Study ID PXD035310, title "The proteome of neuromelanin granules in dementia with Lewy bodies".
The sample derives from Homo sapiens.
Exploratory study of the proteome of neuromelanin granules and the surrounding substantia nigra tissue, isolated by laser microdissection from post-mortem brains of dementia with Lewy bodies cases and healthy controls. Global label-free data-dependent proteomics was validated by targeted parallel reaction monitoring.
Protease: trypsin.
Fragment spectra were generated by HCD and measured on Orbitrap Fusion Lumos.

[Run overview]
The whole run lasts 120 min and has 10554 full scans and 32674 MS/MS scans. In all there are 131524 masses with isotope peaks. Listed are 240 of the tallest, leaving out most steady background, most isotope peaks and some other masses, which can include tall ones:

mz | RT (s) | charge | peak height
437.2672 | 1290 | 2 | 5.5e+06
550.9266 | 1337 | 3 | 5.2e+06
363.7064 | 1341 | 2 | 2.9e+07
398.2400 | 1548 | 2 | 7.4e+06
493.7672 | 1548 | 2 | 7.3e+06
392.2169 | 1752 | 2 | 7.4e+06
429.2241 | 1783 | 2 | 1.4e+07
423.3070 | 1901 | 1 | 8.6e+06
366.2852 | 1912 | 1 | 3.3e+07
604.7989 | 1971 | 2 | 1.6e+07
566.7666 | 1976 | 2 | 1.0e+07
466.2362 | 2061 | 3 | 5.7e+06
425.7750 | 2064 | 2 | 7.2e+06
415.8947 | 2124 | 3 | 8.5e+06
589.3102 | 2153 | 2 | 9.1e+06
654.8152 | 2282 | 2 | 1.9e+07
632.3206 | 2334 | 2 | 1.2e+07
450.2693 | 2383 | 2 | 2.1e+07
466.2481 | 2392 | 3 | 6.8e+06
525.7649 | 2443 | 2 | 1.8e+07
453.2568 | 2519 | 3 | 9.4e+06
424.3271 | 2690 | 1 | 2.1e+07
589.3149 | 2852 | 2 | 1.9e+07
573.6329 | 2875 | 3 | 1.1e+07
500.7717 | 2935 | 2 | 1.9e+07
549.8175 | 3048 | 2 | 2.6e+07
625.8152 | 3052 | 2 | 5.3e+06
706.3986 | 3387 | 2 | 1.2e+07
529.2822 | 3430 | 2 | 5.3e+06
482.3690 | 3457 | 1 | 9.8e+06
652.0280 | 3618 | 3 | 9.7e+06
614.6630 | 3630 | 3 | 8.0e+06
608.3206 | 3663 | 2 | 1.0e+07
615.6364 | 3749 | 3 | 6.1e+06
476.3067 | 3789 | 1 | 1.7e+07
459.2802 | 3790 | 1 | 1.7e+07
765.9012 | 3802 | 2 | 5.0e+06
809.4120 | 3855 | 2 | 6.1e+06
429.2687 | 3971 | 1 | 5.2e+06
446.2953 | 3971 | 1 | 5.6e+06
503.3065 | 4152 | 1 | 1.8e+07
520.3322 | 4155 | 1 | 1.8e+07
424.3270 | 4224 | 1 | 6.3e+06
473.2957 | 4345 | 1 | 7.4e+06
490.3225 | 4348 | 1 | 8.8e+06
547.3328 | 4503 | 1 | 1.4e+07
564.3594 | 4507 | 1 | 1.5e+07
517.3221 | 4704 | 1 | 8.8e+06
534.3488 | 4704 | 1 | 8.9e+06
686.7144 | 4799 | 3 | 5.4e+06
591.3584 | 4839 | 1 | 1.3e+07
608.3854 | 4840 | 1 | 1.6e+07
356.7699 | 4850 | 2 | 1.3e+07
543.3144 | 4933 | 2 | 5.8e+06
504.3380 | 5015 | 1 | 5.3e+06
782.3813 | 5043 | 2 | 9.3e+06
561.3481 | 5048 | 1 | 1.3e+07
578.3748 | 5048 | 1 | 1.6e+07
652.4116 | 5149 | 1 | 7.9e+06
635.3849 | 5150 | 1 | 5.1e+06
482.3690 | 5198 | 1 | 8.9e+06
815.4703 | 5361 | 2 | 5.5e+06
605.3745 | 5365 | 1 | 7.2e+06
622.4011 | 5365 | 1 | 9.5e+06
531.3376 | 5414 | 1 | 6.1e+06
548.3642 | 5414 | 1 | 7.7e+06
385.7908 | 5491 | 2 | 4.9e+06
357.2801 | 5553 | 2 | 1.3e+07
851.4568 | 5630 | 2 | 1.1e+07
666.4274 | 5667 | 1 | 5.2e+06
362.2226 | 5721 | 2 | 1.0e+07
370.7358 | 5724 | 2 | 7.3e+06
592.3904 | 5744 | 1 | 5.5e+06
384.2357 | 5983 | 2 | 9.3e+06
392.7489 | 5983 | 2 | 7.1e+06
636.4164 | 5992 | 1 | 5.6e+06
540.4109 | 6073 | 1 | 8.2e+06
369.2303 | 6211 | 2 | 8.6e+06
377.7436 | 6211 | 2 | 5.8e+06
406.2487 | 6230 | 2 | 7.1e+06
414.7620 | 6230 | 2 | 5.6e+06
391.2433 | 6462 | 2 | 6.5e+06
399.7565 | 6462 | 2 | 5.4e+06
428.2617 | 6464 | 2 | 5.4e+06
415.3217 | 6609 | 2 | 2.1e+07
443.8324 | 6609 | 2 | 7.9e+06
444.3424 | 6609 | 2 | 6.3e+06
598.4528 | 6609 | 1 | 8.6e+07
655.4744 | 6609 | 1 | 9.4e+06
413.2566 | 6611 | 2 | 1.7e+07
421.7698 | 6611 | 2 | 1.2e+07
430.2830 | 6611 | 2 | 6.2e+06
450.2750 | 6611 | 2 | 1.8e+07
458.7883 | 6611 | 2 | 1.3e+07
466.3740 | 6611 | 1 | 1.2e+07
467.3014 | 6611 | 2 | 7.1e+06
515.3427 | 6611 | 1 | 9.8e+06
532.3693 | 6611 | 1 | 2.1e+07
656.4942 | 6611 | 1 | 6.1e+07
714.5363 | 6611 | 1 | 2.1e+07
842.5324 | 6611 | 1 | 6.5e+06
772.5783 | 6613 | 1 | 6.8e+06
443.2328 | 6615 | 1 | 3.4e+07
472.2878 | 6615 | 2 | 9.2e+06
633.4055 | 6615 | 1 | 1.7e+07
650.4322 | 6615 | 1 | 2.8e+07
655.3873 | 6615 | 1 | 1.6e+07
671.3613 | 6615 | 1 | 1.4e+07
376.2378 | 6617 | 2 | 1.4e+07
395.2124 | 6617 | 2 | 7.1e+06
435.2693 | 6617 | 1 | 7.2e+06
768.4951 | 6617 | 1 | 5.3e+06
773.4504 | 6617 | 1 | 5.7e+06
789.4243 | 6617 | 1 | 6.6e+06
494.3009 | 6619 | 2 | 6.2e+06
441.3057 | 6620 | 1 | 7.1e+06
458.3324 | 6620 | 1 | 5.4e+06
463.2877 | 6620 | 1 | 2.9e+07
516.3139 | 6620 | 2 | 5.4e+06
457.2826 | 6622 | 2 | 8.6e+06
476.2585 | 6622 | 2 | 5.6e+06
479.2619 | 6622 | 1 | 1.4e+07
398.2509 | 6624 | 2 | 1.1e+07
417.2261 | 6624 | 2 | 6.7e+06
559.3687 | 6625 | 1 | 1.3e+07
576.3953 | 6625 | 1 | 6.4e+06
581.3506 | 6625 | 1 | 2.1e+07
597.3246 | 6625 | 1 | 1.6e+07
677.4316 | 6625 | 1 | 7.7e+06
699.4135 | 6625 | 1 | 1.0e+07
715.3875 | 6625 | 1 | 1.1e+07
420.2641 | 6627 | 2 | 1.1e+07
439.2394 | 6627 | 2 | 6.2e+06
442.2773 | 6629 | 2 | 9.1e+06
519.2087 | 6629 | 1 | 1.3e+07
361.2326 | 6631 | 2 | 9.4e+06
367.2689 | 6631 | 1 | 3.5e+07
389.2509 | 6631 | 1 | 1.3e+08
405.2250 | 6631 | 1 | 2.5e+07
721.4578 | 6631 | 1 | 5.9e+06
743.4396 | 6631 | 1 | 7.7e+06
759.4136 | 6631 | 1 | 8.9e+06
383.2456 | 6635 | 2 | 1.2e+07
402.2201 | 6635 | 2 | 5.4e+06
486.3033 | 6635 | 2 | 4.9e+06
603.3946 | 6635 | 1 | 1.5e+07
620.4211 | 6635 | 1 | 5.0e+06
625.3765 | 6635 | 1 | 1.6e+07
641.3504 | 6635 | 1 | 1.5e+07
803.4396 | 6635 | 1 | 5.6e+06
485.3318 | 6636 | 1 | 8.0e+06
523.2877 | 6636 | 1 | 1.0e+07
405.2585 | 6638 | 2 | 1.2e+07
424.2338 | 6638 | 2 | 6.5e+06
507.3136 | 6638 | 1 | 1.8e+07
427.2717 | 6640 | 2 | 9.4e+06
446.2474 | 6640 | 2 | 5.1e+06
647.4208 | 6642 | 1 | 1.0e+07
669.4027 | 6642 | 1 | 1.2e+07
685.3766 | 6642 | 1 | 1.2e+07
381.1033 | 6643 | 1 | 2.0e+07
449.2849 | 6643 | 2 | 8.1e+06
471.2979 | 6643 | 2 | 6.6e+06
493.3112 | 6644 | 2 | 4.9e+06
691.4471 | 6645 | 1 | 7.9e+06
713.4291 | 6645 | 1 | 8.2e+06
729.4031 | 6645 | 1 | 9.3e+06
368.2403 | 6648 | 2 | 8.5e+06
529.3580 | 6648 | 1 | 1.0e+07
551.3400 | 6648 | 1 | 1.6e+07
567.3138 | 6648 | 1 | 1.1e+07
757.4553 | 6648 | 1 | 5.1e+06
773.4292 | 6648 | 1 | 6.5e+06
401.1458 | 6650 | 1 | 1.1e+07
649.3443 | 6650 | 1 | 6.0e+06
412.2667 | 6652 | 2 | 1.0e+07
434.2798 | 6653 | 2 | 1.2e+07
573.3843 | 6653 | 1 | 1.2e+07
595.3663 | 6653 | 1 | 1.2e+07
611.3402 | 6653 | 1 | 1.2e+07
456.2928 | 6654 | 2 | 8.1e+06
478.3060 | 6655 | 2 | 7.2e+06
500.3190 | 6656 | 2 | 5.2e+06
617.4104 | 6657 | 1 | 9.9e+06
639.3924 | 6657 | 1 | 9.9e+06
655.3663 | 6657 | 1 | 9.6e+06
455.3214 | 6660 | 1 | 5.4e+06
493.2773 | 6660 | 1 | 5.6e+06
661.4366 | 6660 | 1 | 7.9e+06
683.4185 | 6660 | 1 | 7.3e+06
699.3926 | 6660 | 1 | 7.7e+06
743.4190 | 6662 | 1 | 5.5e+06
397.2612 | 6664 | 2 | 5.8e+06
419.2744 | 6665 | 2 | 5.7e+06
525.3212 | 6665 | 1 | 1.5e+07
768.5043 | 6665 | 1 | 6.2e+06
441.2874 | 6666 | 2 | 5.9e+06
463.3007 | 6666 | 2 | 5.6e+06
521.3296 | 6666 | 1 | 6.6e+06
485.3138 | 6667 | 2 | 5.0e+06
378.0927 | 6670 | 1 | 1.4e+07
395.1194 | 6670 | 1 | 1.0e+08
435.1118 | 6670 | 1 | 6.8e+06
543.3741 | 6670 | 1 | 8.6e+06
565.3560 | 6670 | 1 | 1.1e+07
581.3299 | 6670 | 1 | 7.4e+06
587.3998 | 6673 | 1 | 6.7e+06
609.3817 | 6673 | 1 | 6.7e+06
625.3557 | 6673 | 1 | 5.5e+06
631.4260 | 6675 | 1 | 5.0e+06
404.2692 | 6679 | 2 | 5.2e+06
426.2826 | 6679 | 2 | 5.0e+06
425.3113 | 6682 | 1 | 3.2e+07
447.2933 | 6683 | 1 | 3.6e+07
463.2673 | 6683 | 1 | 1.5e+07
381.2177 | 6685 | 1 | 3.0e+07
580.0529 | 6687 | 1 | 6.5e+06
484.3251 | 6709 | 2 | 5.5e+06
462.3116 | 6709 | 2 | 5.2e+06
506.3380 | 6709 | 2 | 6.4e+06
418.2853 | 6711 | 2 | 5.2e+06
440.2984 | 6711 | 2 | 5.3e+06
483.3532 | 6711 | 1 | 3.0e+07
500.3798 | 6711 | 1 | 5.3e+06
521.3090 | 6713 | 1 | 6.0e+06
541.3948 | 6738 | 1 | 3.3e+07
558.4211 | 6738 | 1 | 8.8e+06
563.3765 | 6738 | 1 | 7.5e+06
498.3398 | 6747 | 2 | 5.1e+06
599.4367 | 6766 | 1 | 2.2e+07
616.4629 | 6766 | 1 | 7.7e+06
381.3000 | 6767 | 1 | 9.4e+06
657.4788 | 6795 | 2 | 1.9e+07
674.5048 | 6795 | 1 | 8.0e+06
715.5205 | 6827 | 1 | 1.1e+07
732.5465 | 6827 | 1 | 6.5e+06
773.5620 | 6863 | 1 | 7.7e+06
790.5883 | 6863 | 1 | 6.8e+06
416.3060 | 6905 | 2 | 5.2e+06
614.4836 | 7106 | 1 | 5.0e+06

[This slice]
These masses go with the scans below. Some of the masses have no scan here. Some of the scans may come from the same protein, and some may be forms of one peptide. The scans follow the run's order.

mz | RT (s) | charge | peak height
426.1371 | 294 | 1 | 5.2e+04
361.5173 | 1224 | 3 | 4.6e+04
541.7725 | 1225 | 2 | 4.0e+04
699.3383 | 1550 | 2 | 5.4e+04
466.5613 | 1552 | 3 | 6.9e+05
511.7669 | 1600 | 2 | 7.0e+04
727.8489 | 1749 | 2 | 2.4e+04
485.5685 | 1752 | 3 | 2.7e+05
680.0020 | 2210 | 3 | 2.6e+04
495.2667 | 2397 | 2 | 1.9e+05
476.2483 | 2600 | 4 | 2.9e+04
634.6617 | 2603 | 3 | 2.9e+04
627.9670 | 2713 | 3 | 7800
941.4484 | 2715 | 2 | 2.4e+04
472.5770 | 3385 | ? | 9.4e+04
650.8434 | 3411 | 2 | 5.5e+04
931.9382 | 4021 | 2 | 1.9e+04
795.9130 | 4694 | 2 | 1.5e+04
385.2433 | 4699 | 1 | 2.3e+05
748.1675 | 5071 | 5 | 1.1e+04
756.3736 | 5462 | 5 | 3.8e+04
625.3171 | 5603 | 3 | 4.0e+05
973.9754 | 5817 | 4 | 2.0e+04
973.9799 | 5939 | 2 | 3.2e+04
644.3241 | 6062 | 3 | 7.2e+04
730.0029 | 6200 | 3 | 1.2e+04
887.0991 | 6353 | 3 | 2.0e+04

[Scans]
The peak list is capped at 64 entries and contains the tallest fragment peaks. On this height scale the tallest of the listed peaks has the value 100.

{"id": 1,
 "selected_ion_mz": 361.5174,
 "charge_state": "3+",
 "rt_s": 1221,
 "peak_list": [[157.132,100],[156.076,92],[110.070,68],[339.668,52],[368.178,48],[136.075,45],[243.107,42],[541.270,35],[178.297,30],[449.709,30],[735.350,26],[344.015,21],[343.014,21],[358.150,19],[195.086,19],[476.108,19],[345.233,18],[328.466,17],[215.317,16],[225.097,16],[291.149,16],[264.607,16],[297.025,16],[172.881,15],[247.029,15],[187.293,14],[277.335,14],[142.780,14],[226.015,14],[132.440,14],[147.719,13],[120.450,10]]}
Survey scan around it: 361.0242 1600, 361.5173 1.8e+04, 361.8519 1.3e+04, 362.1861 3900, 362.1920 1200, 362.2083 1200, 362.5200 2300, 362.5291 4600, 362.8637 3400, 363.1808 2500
Peak annotations:
ion	m/z
imm(H)	110.07
imm(Y)	136.08
y1	156.08
a2	157.13
int(GH)	195.09
y2-H2O	225.10
y2	243.11
y6²⁺	339.67
int(YGH)	358.15
y7²⁺	368.18
y8²⁺	449.71
y5	541.27
y7	735.35
Candidate peptides:
- ALYGHGQISH, secure, 99%
Protein: Protachykinin-1 (TAC1, P20366)

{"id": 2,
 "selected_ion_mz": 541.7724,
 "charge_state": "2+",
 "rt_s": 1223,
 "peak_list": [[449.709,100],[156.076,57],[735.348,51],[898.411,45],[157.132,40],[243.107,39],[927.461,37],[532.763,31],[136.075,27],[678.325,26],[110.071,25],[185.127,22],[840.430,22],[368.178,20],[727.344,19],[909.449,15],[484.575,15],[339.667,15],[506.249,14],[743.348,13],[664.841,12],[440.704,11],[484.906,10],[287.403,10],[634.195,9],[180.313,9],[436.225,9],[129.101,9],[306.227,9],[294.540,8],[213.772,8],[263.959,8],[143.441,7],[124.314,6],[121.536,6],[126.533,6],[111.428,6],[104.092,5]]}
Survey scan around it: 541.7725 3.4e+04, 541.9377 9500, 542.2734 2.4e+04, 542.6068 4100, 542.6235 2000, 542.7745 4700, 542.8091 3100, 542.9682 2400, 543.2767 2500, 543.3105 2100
The same neutral mass as scan 1, in a different charge state and at about the same time. Recurring here: that scan's y1, y2, y6²⁺, y7, y7²⁺ and y8²⁺.
Peak annotations:
ion	m/z
imm(H)	110.07
imm(Y)	136.08
y1	156.08
a2	157.13
b2	185.13
y2	243.11
y6²⁺	339.67
y7²⁺	368.18
int(HGQI)	436.23
y8-H2O²⁺	440.70
y8²⁺	449.71
y9²⁺	506.25
parent-H2O²⁺	532.76
y6	678.33
b7	727.34
y7	735.35
b8	840.43
y8	898.41
b9-H2O	909.45
b9	927.46
Candidate peptides:
- ALYGHGQISH, secure, 99%
Protein: Protachykinin-1 (TAC1, P20366)

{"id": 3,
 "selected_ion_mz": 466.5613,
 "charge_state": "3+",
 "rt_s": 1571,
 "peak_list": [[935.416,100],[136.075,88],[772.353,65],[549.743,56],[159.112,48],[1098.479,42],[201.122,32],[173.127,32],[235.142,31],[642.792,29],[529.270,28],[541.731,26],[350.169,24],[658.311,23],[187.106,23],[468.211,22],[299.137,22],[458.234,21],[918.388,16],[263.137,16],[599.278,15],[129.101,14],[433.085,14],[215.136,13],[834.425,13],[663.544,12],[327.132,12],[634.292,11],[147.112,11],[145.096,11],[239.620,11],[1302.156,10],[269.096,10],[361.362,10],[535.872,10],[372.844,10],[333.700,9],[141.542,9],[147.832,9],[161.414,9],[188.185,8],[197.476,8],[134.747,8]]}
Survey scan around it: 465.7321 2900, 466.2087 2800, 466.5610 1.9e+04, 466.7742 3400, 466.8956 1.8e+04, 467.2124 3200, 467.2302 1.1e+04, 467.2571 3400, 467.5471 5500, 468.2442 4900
Peak annotations:
ion	m/z
y1-H2O	129.10
imm(Y)	136.08
y1	147.11
int(SV-CO)	159.11
a2	173.13
int(SV)	187.11
b2	201.12
int(VY-CO)	235.14
int(VY)	263.14
int(YY-CO)	299.14
int(YY)	327.13
int(SVY)	350.17
y4	458.23
y8²⁺	468.21
y5	529.27
y9²⁺	549.74
y10²⁺	599.28
y11²⁺	642.79
y6	658.31
y7	772.35
y8-NH3	918.39
y8	935.42
y9	1098.48
Candidate peptides:
- ISVYYNEASSHK, secure, 99%
Protein: Tubulin beta-3 chain (TUBB3, Q13509)

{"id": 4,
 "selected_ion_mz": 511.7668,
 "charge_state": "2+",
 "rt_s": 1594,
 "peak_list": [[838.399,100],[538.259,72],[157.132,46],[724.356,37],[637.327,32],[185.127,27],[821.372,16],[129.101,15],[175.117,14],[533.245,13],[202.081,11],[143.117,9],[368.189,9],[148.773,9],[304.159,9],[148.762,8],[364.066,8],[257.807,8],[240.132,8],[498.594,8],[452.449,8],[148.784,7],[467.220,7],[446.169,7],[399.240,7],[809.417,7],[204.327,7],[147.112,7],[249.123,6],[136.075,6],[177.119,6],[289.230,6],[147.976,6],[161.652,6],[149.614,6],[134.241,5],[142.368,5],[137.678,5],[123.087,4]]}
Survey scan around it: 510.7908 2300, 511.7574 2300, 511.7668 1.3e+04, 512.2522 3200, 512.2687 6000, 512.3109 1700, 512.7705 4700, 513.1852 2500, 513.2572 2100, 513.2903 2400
Peak annotations:
ion	m/z
imm(Y)	136.08
a2	157.13
y1	175.12
b2	185.13
int(NS)	202.08
y2	304.16
b4-H2O	368.19
y3	467.22
y4	538.26
y5	637.33
y6	724.36
y7-NH3	821.37
y7	838.40
Candidate peptides:
- ALNSVAYER, secure, 99%
Protein: Protachykinin-1 (TAC1, P20366)

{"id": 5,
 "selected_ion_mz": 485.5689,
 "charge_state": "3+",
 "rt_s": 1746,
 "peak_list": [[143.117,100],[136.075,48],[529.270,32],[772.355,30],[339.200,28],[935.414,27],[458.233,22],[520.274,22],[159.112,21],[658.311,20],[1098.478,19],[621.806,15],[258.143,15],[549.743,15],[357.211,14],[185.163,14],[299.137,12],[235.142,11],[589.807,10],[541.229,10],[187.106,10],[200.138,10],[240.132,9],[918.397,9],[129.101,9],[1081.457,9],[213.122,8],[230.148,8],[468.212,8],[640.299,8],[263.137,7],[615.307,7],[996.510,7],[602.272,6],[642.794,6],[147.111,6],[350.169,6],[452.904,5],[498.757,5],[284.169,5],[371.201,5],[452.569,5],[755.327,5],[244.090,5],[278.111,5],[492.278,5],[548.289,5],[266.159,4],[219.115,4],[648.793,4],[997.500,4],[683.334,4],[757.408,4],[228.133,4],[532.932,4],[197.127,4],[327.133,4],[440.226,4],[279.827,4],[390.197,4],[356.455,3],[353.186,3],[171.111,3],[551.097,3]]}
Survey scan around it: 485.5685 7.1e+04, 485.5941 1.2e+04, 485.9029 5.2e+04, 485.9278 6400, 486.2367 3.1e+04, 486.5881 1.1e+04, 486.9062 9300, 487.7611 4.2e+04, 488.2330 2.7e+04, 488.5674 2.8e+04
Against scan 3, this peptide measures about 57.02 Da heavier. Shared peaks include that scan's y5, y6, y7, y8, y8²⁺, y9, y9²⁺ and y11²⁺. Moved by the same mass: that scan's b2 to 258.14.
Peak annotations:
ion	m/z
y1-H2O	129.10
imm(Y)	136.08
a1	143.12
y1	147.11
int(SV-CO)	159.11
b1	171.11
int(SV)	187.11
a2	230.15
int(VY-CO)	235.14
b2-H2O	240.13
int(NE)	244.09
b2	258.14
int(VY)	263.14
y2-H2O	266.16
int(YN)	278.11
y2	284.17
int(YY-CO)	299.14
int(YY)	327.13
b3-H2O	339.20
int(SVY)	350.17
b3	357.21
y3	371.20
y4-H2O	440.23
y4	458.23
y8²⁺	468.21
a4	492.28
b4	520.27
y5	529.27
y9-NH3²⁺	541.23
y9²⁺	549.74
y6-H2O	640.30
y11²⁺	642.79
y6	658.31
b5	683.33
y7-NH3	755.33
y7	772.36
y8-NH3	918.40
y8	935.41
y9-NH3	1081.46
y9	1098.48
Candidate peptides:
- [Carbamidomethyl]-ISVYYNEASSHK, probable, 90%
Protein: Tubulin beta-3 chain (TUBB3, Q13509)

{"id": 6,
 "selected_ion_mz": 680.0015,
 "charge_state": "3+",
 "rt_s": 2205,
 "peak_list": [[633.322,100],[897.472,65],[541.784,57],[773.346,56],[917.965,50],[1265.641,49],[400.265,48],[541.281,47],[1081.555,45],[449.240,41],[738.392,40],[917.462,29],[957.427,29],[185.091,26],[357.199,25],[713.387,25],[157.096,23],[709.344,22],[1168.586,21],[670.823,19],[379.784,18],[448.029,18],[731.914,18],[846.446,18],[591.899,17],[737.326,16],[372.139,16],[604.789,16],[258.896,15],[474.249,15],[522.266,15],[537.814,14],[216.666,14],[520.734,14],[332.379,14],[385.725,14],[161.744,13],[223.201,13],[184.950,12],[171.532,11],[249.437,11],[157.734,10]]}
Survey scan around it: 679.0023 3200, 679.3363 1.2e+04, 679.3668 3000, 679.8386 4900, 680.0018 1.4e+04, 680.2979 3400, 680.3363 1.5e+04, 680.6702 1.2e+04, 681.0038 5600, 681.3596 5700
Peak annotations:
ion	m/z
int(PS-CO)	157.10
int(PS)	185.09
y6²⁺	357.20
y3	400.27
y8²⁺	449.24
y10²⁺	541.28
y10²⁺ M+1	541.78
y12²⁺	633.32
b8-CH4SO	709.34
y6	713.39
y14²⁺	738.39
b8	773.35
y8	897.47
y18²⁺	917.46
y18²⁺ M+1	917.97
b10	957.43
y10	1081.56
y11	1168.59
y12	1265.64
Candidate peptides:
- M[Oxidation]GPSSSPIPSPSPSPTDPKR, probable, 90%
Protein: Protein kinase C gamma type (PRKCG, P05129)

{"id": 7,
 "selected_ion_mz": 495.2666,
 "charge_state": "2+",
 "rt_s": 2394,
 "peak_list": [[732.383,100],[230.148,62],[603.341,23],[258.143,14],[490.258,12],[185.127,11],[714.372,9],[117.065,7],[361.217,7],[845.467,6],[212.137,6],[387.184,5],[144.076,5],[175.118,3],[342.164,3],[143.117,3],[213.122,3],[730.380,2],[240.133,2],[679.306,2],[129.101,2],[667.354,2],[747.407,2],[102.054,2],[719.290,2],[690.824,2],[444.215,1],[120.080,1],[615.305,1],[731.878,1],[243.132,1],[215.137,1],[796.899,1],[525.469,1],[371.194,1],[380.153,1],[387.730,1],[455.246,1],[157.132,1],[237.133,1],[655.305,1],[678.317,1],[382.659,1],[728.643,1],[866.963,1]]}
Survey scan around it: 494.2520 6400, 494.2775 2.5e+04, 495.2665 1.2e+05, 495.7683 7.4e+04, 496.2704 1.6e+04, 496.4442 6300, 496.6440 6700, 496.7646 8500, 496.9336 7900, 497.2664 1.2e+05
Peak annotations:
ion	m/z
imm(E)	102.05
y1	175.12
int(EL-CO)	215.14
a2	230.15
b2-H2O	240.13
int(EL)	243.13
b2	258.14
b3	387.18
y4	490.26
y5	603.34
y6-H2O	714.37
y6	732.38
Candidate peptides:
- KEELLDSR, probable, 90%
Protein: Leucine-rich repeat and fibronectin type-III domain-containing protein 2 (LRFN2, Q9ULH4)

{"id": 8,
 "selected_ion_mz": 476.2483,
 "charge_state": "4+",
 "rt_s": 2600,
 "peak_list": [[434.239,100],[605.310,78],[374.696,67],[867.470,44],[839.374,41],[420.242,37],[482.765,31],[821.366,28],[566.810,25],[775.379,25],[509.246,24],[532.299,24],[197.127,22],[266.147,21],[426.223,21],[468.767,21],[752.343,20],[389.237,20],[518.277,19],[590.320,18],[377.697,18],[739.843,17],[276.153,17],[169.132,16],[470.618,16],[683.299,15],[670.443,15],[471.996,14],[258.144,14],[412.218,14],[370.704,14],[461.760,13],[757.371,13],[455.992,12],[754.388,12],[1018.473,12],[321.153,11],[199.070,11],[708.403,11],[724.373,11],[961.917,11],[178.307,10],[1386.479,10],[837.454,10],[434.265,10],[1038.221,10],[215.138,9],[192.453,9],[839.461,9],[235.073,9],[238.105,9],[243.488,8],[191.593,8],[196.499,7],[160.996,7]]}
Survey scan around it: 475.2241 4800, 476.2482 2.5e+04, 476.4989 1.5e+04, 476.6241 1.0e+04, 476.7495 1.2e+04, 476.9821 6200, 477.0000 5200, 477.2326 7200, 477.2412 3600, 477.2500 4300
Peak annotations:
ion	m/z
int(PV-CO)	169.13
int(PV)	197.13
int(SM[Oxidation])	235.07
y2-H2O	258.14
y2	276.15
b5²⁺	321.15
b6²⁺	377.70
y3	389.24
b7²⁺	434.24
b8²⁺	482.77
y9-H2O²⁺	509.25
y4	518.28
b9²⁺	532.30
b10-H2O²⁺	566.81
y5	605.31
y6	752.34
b6	754.39
b13²⁺	757.37
y7-CH4SO	775.38
y7-H2O	821.37
y7	839.37
b7	867.47
y9-NH3	1018.47
Candidate peptides:
- LKDHM[Oxidation]LIPVSM[Oxidation]SELEK, secure, 99%
Protein: N(G),N(G)-dimethylarginine dimethylaminohydrolase 1 (DDAH1, O94760)

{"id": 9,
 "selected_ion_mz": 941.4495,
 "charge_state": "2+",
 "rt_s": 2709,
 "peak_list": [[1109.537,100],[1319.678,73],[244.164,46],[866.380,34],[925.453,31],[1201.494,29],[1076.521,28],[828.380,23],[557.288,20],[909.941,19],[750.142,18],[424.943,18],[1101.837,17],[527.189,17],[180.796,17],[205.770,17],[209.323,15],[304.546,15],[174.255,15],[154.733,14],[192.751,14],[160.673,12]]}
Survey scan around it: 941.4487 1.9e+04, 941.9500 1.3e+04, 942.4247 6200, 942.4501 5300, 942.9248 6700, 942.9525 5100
Relative to scan 6, this peptide measures about 156.10 Da lighter. Moved by the same mass: that scan's y3 to 244.16 (y2 here), y6 to 557.29 (y5 here), y10 to 925.45 (y9 here), y12 to 1109.54 (y11 here).
Peak annotations:
ion	m/z
y2	244.16
y5	557.29
y9	925.45
y11	1109.54
y13	1319.68
Candidate peptides:
- M[Oxidation]GPSSSPIPSPSPSPTDPK, probable, 90%
Protein: Protein kinase C gamma type (PRKCG, P05129)

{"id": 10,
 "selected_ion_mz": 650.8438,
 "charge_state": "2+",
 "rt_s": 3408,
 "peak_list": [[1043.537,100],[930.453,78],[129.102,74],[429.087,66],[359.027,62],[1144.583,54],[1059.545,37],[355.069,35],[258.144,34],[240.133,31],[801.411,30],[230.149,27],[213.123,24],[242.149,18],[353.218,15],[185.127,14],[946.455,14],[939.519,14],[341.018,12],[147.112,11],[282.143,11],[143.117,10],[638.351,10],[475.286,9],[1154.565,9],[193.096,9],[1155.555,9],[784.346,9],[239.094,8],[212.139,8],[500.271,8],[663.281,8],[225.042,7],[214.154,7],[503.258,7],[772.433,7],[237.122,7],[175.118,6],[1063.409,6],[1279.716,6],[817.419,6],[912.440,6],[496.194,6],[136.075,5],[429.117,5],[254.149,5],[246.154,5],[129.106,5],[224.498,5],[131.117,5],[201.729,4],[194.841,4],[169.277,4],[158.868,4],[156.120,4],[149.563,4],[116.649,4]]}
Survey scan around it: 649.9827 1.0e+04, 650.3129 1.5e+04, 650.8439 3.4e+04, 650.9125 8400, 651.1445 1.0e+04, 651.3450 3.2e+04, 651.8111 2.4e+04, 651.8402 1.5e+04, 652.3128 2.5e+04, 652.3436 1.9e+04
Peak annotations:
ion	m/z
a1	129.10
imm(Y)	136.08
y1	147.11
int(QL-CO)	214.15
a2	230.15
b2-H2O	240.13
int(QL)	242.15
b2	258.14
b3-H2O	353.22
y4	475.29
b4	500.27
y5	638.35
y6	801.41
y7-H2O	912.44
y7	930.45
y8	1043.54
y9	1144.58
b9	1154.57
Candidate peptides:
- [Carbamidomethyl]-VTIEYYSQLK, favoured, 80%
- another sequence or form, outside chance, 20%
Protein: 4-trimethylaminobutyraldehyde dehydrogenase (ALDH9A1, P49189), if the peptide is right

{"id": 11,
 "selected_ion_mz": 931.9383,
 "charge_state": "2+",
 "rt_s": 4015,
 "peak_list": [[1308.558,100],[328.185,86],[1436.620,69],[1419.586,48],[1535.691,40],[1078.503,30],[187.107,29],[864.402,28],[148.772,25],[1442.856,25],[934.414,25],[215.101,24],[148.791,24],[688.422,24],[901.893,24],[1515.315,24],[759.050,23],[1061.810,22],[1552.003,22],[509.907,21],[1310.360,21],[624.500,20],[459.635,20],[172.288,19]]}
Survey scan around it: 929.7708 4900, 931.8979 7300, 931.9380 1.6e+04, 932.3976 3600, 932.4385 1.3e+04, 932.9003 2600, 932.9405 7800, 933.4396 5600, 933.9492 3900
Peak annotations:
ion	m/z
a2	187.11
b2	215.10
b3	328.19
y7	864.40
y9	1078.50
y11	1308.56
y12-NH3	1419.59
y12	1436.62
y13	1535.69
Candidate peptides:
- DVIVQDDDVDC[Carbamidomethyl]TLVEK, probable, 90%
Protein: Protein kinase C gamma type (PRKCG, P05129)

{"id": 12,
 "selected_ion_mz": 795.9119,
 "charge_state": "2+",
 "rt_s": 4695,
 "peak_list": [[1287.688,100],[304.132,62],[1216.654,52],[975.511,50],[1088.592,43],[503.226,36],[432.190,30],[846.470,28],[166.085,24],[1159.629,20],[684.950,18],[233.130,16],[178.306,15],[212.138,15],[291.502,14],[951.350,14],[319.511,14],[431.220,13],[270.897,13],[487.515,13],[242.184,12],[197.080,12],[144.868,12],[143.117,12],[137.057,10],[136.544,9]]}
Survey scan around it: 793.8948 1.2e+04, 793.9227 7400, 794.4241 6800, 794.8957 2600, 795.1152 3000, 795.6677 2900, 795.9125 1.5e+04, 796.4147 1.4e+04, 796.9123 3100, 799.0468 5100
Peak annotations:
ion	m/z
b2	304.13
b4	432.19
b5	503.23
y8	846.47
y9	975.51
y10	1088.59
y11	1159.63
y12	1216.65
y13	1287.69
Candidate peptides:
- [Carbamidomethyl]-VM[Oxidation]AGALEGDLFIGPK, outside chance, 20%
- [Carbamidomethyl]-VM[Oxidation]AGALEGDIFIGPK, outside chance, 20%
- another sequence or form, uncertain, 60%
These differ only by I and L, which have the same mass.
Protein: Beta-centractin (ACTR1B, P42025) (or a close relative), if the peptide is right

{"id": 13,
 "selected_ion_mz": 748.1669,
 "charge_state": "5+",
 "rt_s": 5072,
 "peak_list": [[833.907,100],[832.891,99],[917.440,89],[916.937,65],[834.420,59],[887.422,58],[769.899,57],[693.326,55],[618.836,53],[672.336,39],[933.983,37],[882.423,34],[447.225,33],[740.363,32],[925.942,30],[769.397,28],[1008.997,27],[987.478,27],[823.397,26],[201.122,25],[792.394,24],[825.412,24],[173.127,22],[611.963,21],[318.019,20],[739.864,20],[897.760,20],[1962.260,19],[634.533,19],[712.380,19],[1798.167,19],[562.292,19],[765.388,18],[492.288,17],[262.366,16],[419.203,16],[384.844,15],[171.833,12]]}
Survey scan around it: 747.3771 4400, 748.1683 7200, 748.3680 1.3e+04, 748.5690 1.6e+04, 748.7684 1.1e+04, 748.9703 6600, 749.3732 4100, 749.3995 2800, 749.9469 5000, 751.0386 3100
Peak annotations:
ion	m/z
int(VT-CO)	173.13
int(VT)	201.12
b9²⁺	447.23
y12²⁺	672.34
b7	693.33
b15²⁺	739.86
b15²⁺ M+1	740.36
y14²⁺	765.39
b8	792.39
b17²⁺	832.89
b18²⁺	882.42
y16²⁺	887.42
b19-H2O²⁺	916.94
b19-H2O²⁺ M+1	917.44
b19²⁺	925.94
y18²⁺	987.48
Candidate peptides:
- HVGDLGNVTADKDGVADVSIEDSVISLSGDH[Oxidation]C[Carbamidomethyl]IIGR, outside chance, 35%
- another sequence or form, favoured, 65%
Protein: Superoxide dismutase [Cu-Zn] (SOD1, P00441), if the peptide is right

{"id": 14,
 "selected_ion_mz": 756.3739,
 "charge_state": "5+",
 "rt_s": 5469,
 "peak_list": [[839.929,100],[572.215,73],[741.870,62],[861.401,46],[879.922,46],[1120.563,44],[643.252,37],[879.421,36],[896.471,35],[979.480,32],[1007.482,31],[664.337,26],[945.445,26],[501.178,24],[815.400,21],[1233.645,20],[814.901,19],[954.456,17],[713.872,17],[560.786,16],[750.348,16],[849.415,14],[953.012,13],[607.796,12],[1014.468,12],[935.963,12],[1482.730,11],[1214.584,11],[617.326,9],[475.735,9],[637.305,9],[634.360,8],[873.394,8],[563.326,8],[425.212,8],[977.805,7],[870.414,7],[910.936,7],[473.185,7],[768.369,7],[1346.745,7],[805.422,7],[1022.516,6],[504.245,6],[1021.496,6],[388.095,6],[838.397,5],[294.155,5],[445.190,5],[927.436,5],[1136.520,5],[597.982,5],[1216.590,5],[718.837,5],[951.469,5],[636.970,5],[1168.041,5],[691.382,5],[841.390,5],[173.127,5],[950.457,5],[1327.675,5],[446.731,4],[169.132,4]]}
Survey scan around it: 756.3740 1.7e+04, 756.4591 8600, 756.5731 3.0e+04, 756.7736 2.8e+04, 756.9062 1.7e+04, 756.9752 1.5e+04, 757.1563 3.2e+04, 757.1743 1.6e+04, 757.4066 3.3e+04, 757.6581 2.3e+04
Peak annotations:
ion	m/z
b2	294.16
b8²⁺	425.21
int(SIED)	445.19
b9²⁺	475.74
y11²⁺	607.80
y12²⁺	664.34
y13²⁺	713.87
b14²⁺	718.84
b7	750.35
b15²⁺	768.37
y15²⁺	814.90
y15²⁺ M+1	815.40
b8	849.42
b17²⁺	861.40
y7	870.41
y16²⁺	879.42
y16²⁺ M+1	879.92
b18²⁺	910.94
y8	927.44
y17²⁺	935.96
b19-H2O²⁺	945.45
b9	950.46
b9 M+1	951.47
b19²⁺	954.46
y18²⁺	979.48
y9	1014.47
b10	1021.50
b11	1136.52
y11	1214.58
y12	1327.68
Candidate peptides:
- H[Carbamidomethyl]VGDLGNVTADKDGVADVSIEDSVISLSGDHC[Carbamidomethyl]IIGR, outside chance, 30%
- [Carbamidomethyl]-HVGDLGNVTADKDGVADVSIEDSVISLSGDHC[Carbamidomethyl]IIGR, outside chance, 30%
- another sequence or form, uncertain, 40%
Positional isomers that this scan does not fully resolve.
Protein: Superoxide dismutase [Cu-Zn] (SOD1, P00441), if the peptide is right

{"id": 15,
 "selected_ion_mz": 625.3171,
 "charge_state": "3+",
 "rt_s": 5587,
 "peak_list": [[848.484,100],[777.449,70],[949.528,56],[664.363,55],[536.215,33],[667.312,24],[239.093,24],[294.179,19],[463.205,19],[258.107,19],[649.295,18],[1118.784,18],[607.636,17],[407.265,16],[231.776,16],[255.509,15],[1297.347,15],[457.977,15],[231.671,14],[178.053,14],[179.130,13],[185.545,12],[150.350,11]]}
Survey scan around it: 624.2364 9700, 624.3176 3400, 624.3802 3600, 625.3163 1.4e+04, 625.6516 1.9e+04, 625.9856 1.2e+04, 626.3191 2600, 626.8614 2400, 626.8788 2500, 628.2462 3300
Peak annotations:
ion	m/z
int(QE)	258.11
y2	294.18
y3	407.27
b5-H2O	536.22
b6-H2O	649.30
y5	664.36
b6	667.31
y6	777.45
y7	848.48
y8	949.53
Candidate peptides:
- M[Oxidation]SATFIGNSTAIQELFK, outside chance, 35%
- M[Oxidation]ASTFIGNSTAIQELFK, outside chance, 30%
- MSSTFIGNSTAIQELFK, outside chance, 20%
More than one sequence is compatible with the scan.
Protein: Tubulin beta-4B chain (TUBB4B, P68371) (or a close relative), if the peptide is right

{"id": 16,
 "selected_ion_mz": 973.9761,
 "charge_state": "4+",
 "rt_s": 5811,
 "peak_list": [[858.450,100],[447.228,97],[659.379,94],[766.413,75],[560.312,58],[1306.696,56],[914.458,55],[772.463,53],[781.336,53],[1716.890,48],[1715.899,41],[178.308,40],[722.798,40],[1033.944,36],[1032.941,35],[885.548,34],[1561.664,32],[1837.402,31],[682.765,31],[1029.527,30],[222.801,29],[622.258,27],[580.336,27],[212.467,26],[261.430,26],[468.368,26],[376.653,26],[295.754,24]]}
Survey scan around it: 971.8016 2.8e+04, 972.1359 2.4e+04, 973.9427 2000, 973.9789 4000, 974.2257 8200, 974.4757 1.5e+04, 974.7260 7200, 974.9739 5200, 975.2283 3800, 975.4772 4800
Peak annotations:
ion	m/z
y4	447.23
y5	560.31
b5	622.26
y6	659.38
b13-H2O²⁺	722.80
y14²⁺	766.41
y7	772.46
b14²⁺	781.34
y16²⁺	858.45
y8	885.55
b19²⁺	1032.94
y12	1306.70
b14	1561.66
y16	1715.90
y16 M+1	1716.89
Candidate peptides:
- VMDM[Dioxidation]LHSM[Oxidation]GPDTVVITSSDLPSPQGSNYLIVLGSQR, outside chance, 15%
- VM[Dioxidation]DMLHSM[Oxidation]GPDTVVITSSDLPSPQGSNYLIVLGSQR, outside chance, 15%
- another sequence or form, favoured, 70%
Positional isomers that this scan does not fully resolve.
Protein: Pyridoxal kinase (PDXK, O00764), if the peptide is right

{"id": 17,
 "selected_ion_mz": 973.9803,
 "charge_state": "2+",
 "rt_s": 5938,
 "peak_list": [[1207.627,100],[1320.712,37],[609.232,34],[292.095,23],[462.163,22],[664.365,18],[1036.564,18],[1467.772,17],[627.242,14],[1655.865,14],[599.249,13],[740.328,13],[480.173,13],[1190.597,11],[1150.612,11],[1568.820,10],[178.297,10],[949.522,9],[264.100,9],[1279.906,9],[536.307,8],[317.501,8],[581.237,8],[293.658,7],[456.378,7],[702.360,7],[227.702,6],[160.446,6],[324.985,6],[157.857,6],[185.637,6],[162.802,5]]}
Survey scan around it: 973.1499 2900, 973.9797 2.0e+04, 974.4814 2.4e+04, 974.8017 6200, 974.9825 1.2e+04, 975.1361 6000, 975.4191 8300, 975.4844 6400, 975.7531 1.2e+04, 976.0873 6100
Peak annotations:
ion	m/z
a2	264.10
b2	292.10
b4-H2O	462.16
b4	480.17
y4	536.31
a5	599.25
b5-H2O	609.23
b5	627.24
y5	664.37
b6	740.33
y8	949.52
y9	1036.56
y10	1150.61
y11-NH3	1190.60
y11	1207.63
y12	1320.71
y13	1467.77
y14	1568.82
y15	1655.87
Candidate peptides:
- [Carbamidomethyl]-M[Oxidation]SSTFIGNSTAIQELFK, favoured, 70%
- another sequence or form, outside chance, 30%
Protein: Tubulin beta-3 chain (TUBB3, Q13509), if the peptide is right

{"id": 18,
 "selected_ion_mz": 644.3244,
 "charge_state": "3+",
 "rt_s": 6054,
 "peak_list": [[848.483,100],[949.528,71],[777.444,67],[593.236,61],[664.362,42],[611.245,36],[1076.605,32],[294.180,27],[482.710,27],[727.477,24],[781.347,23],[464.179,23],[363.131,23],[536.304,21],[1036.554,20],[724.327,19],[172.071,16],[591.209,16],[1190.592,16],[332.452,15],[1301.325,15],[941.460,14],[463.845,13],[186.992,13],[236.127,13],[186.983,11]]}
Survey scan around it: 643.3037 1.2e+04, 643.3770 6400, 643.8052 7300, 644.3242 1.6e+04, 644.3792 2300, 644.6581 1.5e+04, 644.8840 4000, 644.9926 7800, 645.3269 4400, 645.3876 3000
Peak annotations:
ion	m/z
int(GN)	172.07
y2	294.18
b3	363.13
b4	464.18
y4	536.30
b5-H2O	593.24
b5	611.25
y5	664.36
b6	724.33
y6	777.44
b7	781.35
y7	848.48
y8	949.53
y9	1036.55
y11-NH3	1190.59
Candidate peptides:
- [Carbamidomethyl]-MSSTFIGNSTAIQELFK, favoured, 75%
- another sequence or form, outside chance, 25%
Protein: Tubulin beta-3 chain (TUBB3, Q13509), if the peptide is right

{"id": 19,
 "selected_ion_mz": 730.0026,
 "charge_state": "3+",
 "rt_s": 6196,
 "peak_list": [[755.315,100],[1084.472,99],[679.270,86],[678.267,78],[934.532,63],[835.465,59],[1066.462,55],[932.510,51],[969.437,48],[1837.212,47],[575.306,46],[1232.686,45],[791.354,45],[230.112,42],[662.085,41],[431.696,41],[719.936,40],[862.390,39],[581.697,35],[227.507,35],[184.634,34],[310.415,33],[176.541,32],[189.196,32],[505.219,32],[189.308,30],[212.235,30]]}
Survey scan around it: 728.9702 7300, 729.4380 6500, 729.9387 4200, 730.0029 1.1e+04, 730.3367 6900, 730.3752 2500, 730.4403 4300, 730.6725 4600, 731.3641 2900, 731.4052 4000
Peak annotations:
ion	m/z
b2	230.11
b6	678.27
y6	755.32
b7	791.35
b8	862.39
y8	969.44
y9-H2O	1066.46
y9	1084.47
Candidate peptides:
- [Carbamidomethyl]-TAFDDAIAELDTLNEDSYK, outside chance, 30%
- another sequence or form, favoured, 70%
Protein: 14-3-3 protein gamma (YWHAG, P61981), if the peptide is right

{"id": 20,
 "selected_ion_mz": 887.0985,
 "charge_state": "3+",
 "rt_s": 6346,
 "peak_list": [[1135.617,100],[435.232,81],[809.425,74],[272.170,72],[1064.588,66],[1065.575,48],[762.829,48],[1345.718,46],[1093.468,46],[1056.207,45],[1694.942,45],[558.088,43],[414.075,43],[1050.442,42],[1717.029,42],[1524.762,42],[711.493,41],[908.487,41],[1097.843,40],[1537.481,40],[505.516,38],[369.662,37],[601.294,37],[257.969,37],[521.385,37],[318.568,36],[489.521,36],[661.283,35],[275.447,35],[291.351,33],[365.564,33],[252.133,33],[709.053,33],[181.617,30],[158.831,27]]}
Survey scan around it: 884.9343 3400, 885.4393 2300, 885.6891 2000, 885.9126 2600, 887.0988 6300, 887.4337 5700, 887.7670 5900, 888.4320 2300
Peak annotations: none made
Candidate peptides: unassigned

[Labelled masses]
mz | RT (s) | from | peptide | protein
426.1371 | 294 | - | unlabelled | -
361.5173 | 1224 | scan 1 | ALYGHGQISH | TAC1
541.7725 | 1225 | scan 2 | ALYGHGQISH | TAC1
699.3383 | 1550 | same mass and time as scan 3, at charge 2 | ISVYYNEASSHK | TUBB3
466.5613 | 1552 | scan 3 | ISVYYNEASSHK | TUBB3
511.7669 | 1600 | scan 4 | ALNSVAYER | TAC1
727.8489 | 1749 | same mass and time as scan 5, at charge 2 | [Carbamidomethyl]-ISVYYNEASSHK | TUBB3
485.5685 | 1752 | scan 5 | [Carbamidomethyl]-ISVYYNEASSHK | TUBB3
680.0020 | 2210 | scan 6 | M[Oxidation]GPSSSPIPSPSPSPTDPKR | PRKCG
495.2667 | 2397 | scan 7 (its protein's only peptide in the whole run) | KEELLDSR | LRFN2 (rests on one peptide)
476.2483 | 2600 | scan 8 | LKDHM[Oxidation]LIPVSM[Oxidation]SELEK | DDAH1
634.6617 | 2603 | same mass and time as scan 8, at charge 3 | LKDHM[Oxidation]LIPVSM[Oxidation]SELEK | DDAH1
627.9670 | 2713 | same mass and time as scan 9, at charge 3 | M[Oxidation]GPSSSPIPSPSPSPTDPK | PRKCG
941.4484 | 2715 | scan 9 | M[Oxidation]GPSSSPIPSPSPSPTDPK | PRKCG
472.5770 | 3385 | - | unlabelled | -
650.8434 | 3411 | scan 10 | [Carbamidomethyl]-VTIEYYSQLK (uncertain) | ALDH9A1, if the peptide is right
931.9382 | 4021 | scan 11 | DVIVQDDDVDC[Carbamidomethyl]TLVEK | PRKCG
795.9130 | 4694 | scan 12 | [Carbamidomethyl]-VM[Oxidation]AGALEGDLFIGPK (only a guess) | ACTR1B (or a close relative), if the peptide is right
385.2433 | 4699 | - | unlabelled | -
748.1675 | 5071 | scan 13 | HVGDLGNVTADKDGVADVSIEDSVISLSGDH[Oxidation]C[Carbamidomethyl]IIGR (only a guess) | SOD1, if the peptide is right
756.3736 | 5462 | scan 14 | H[Carbamidomethyl]VGDLGNVTADKDGVADVSIEDSVISLSGDHC[Carbamidomethyl]IIGR (only a guess) | SOD1, if the peptide is right
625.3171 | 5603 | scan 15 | M[Oxidation]SATFIGNSTAIQELFK (only a guess) | TUBB4B (or a close relative), if the peptide is right
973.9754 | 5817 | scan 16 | VMDM[Dioxidation]LHSM[Oxidation]GPDTVVITSSDLPSPQGSNYLIVLGSQR (only a guess) | PDXK, if the peptide is right
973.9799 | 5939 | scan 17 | [Carbamidomethyl]-M[Oxidation]SSTFIGNSTAIQELFK (uncertain) | TUBB3, if the peptide is right
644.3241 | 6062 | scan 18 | [Carbamidomethyl]-MSSTFIGNSTAIQELFK (uncertain) | TUBB3, if the peptide is right
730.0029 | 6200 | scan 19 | [Carbamidomethyl]-TAFDDAIAELDTLNEDSYK (only a guess) | YWHAG, if the peptide is right
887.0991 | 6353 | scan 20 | unlabelled | -

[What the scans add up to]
- Scans 1, 2 and 4: 2 peptides of Protachykinin-1 (TAC1, P20366). These scans cover residues 86-95 and 111-119 of its 129 residues.
- Scans 6, 9 and 11: 3 peptides of Protein kinase C gamma type (PRKCG, P05129). These scans cover residues 317-336 and 385-400 of its 697 residues.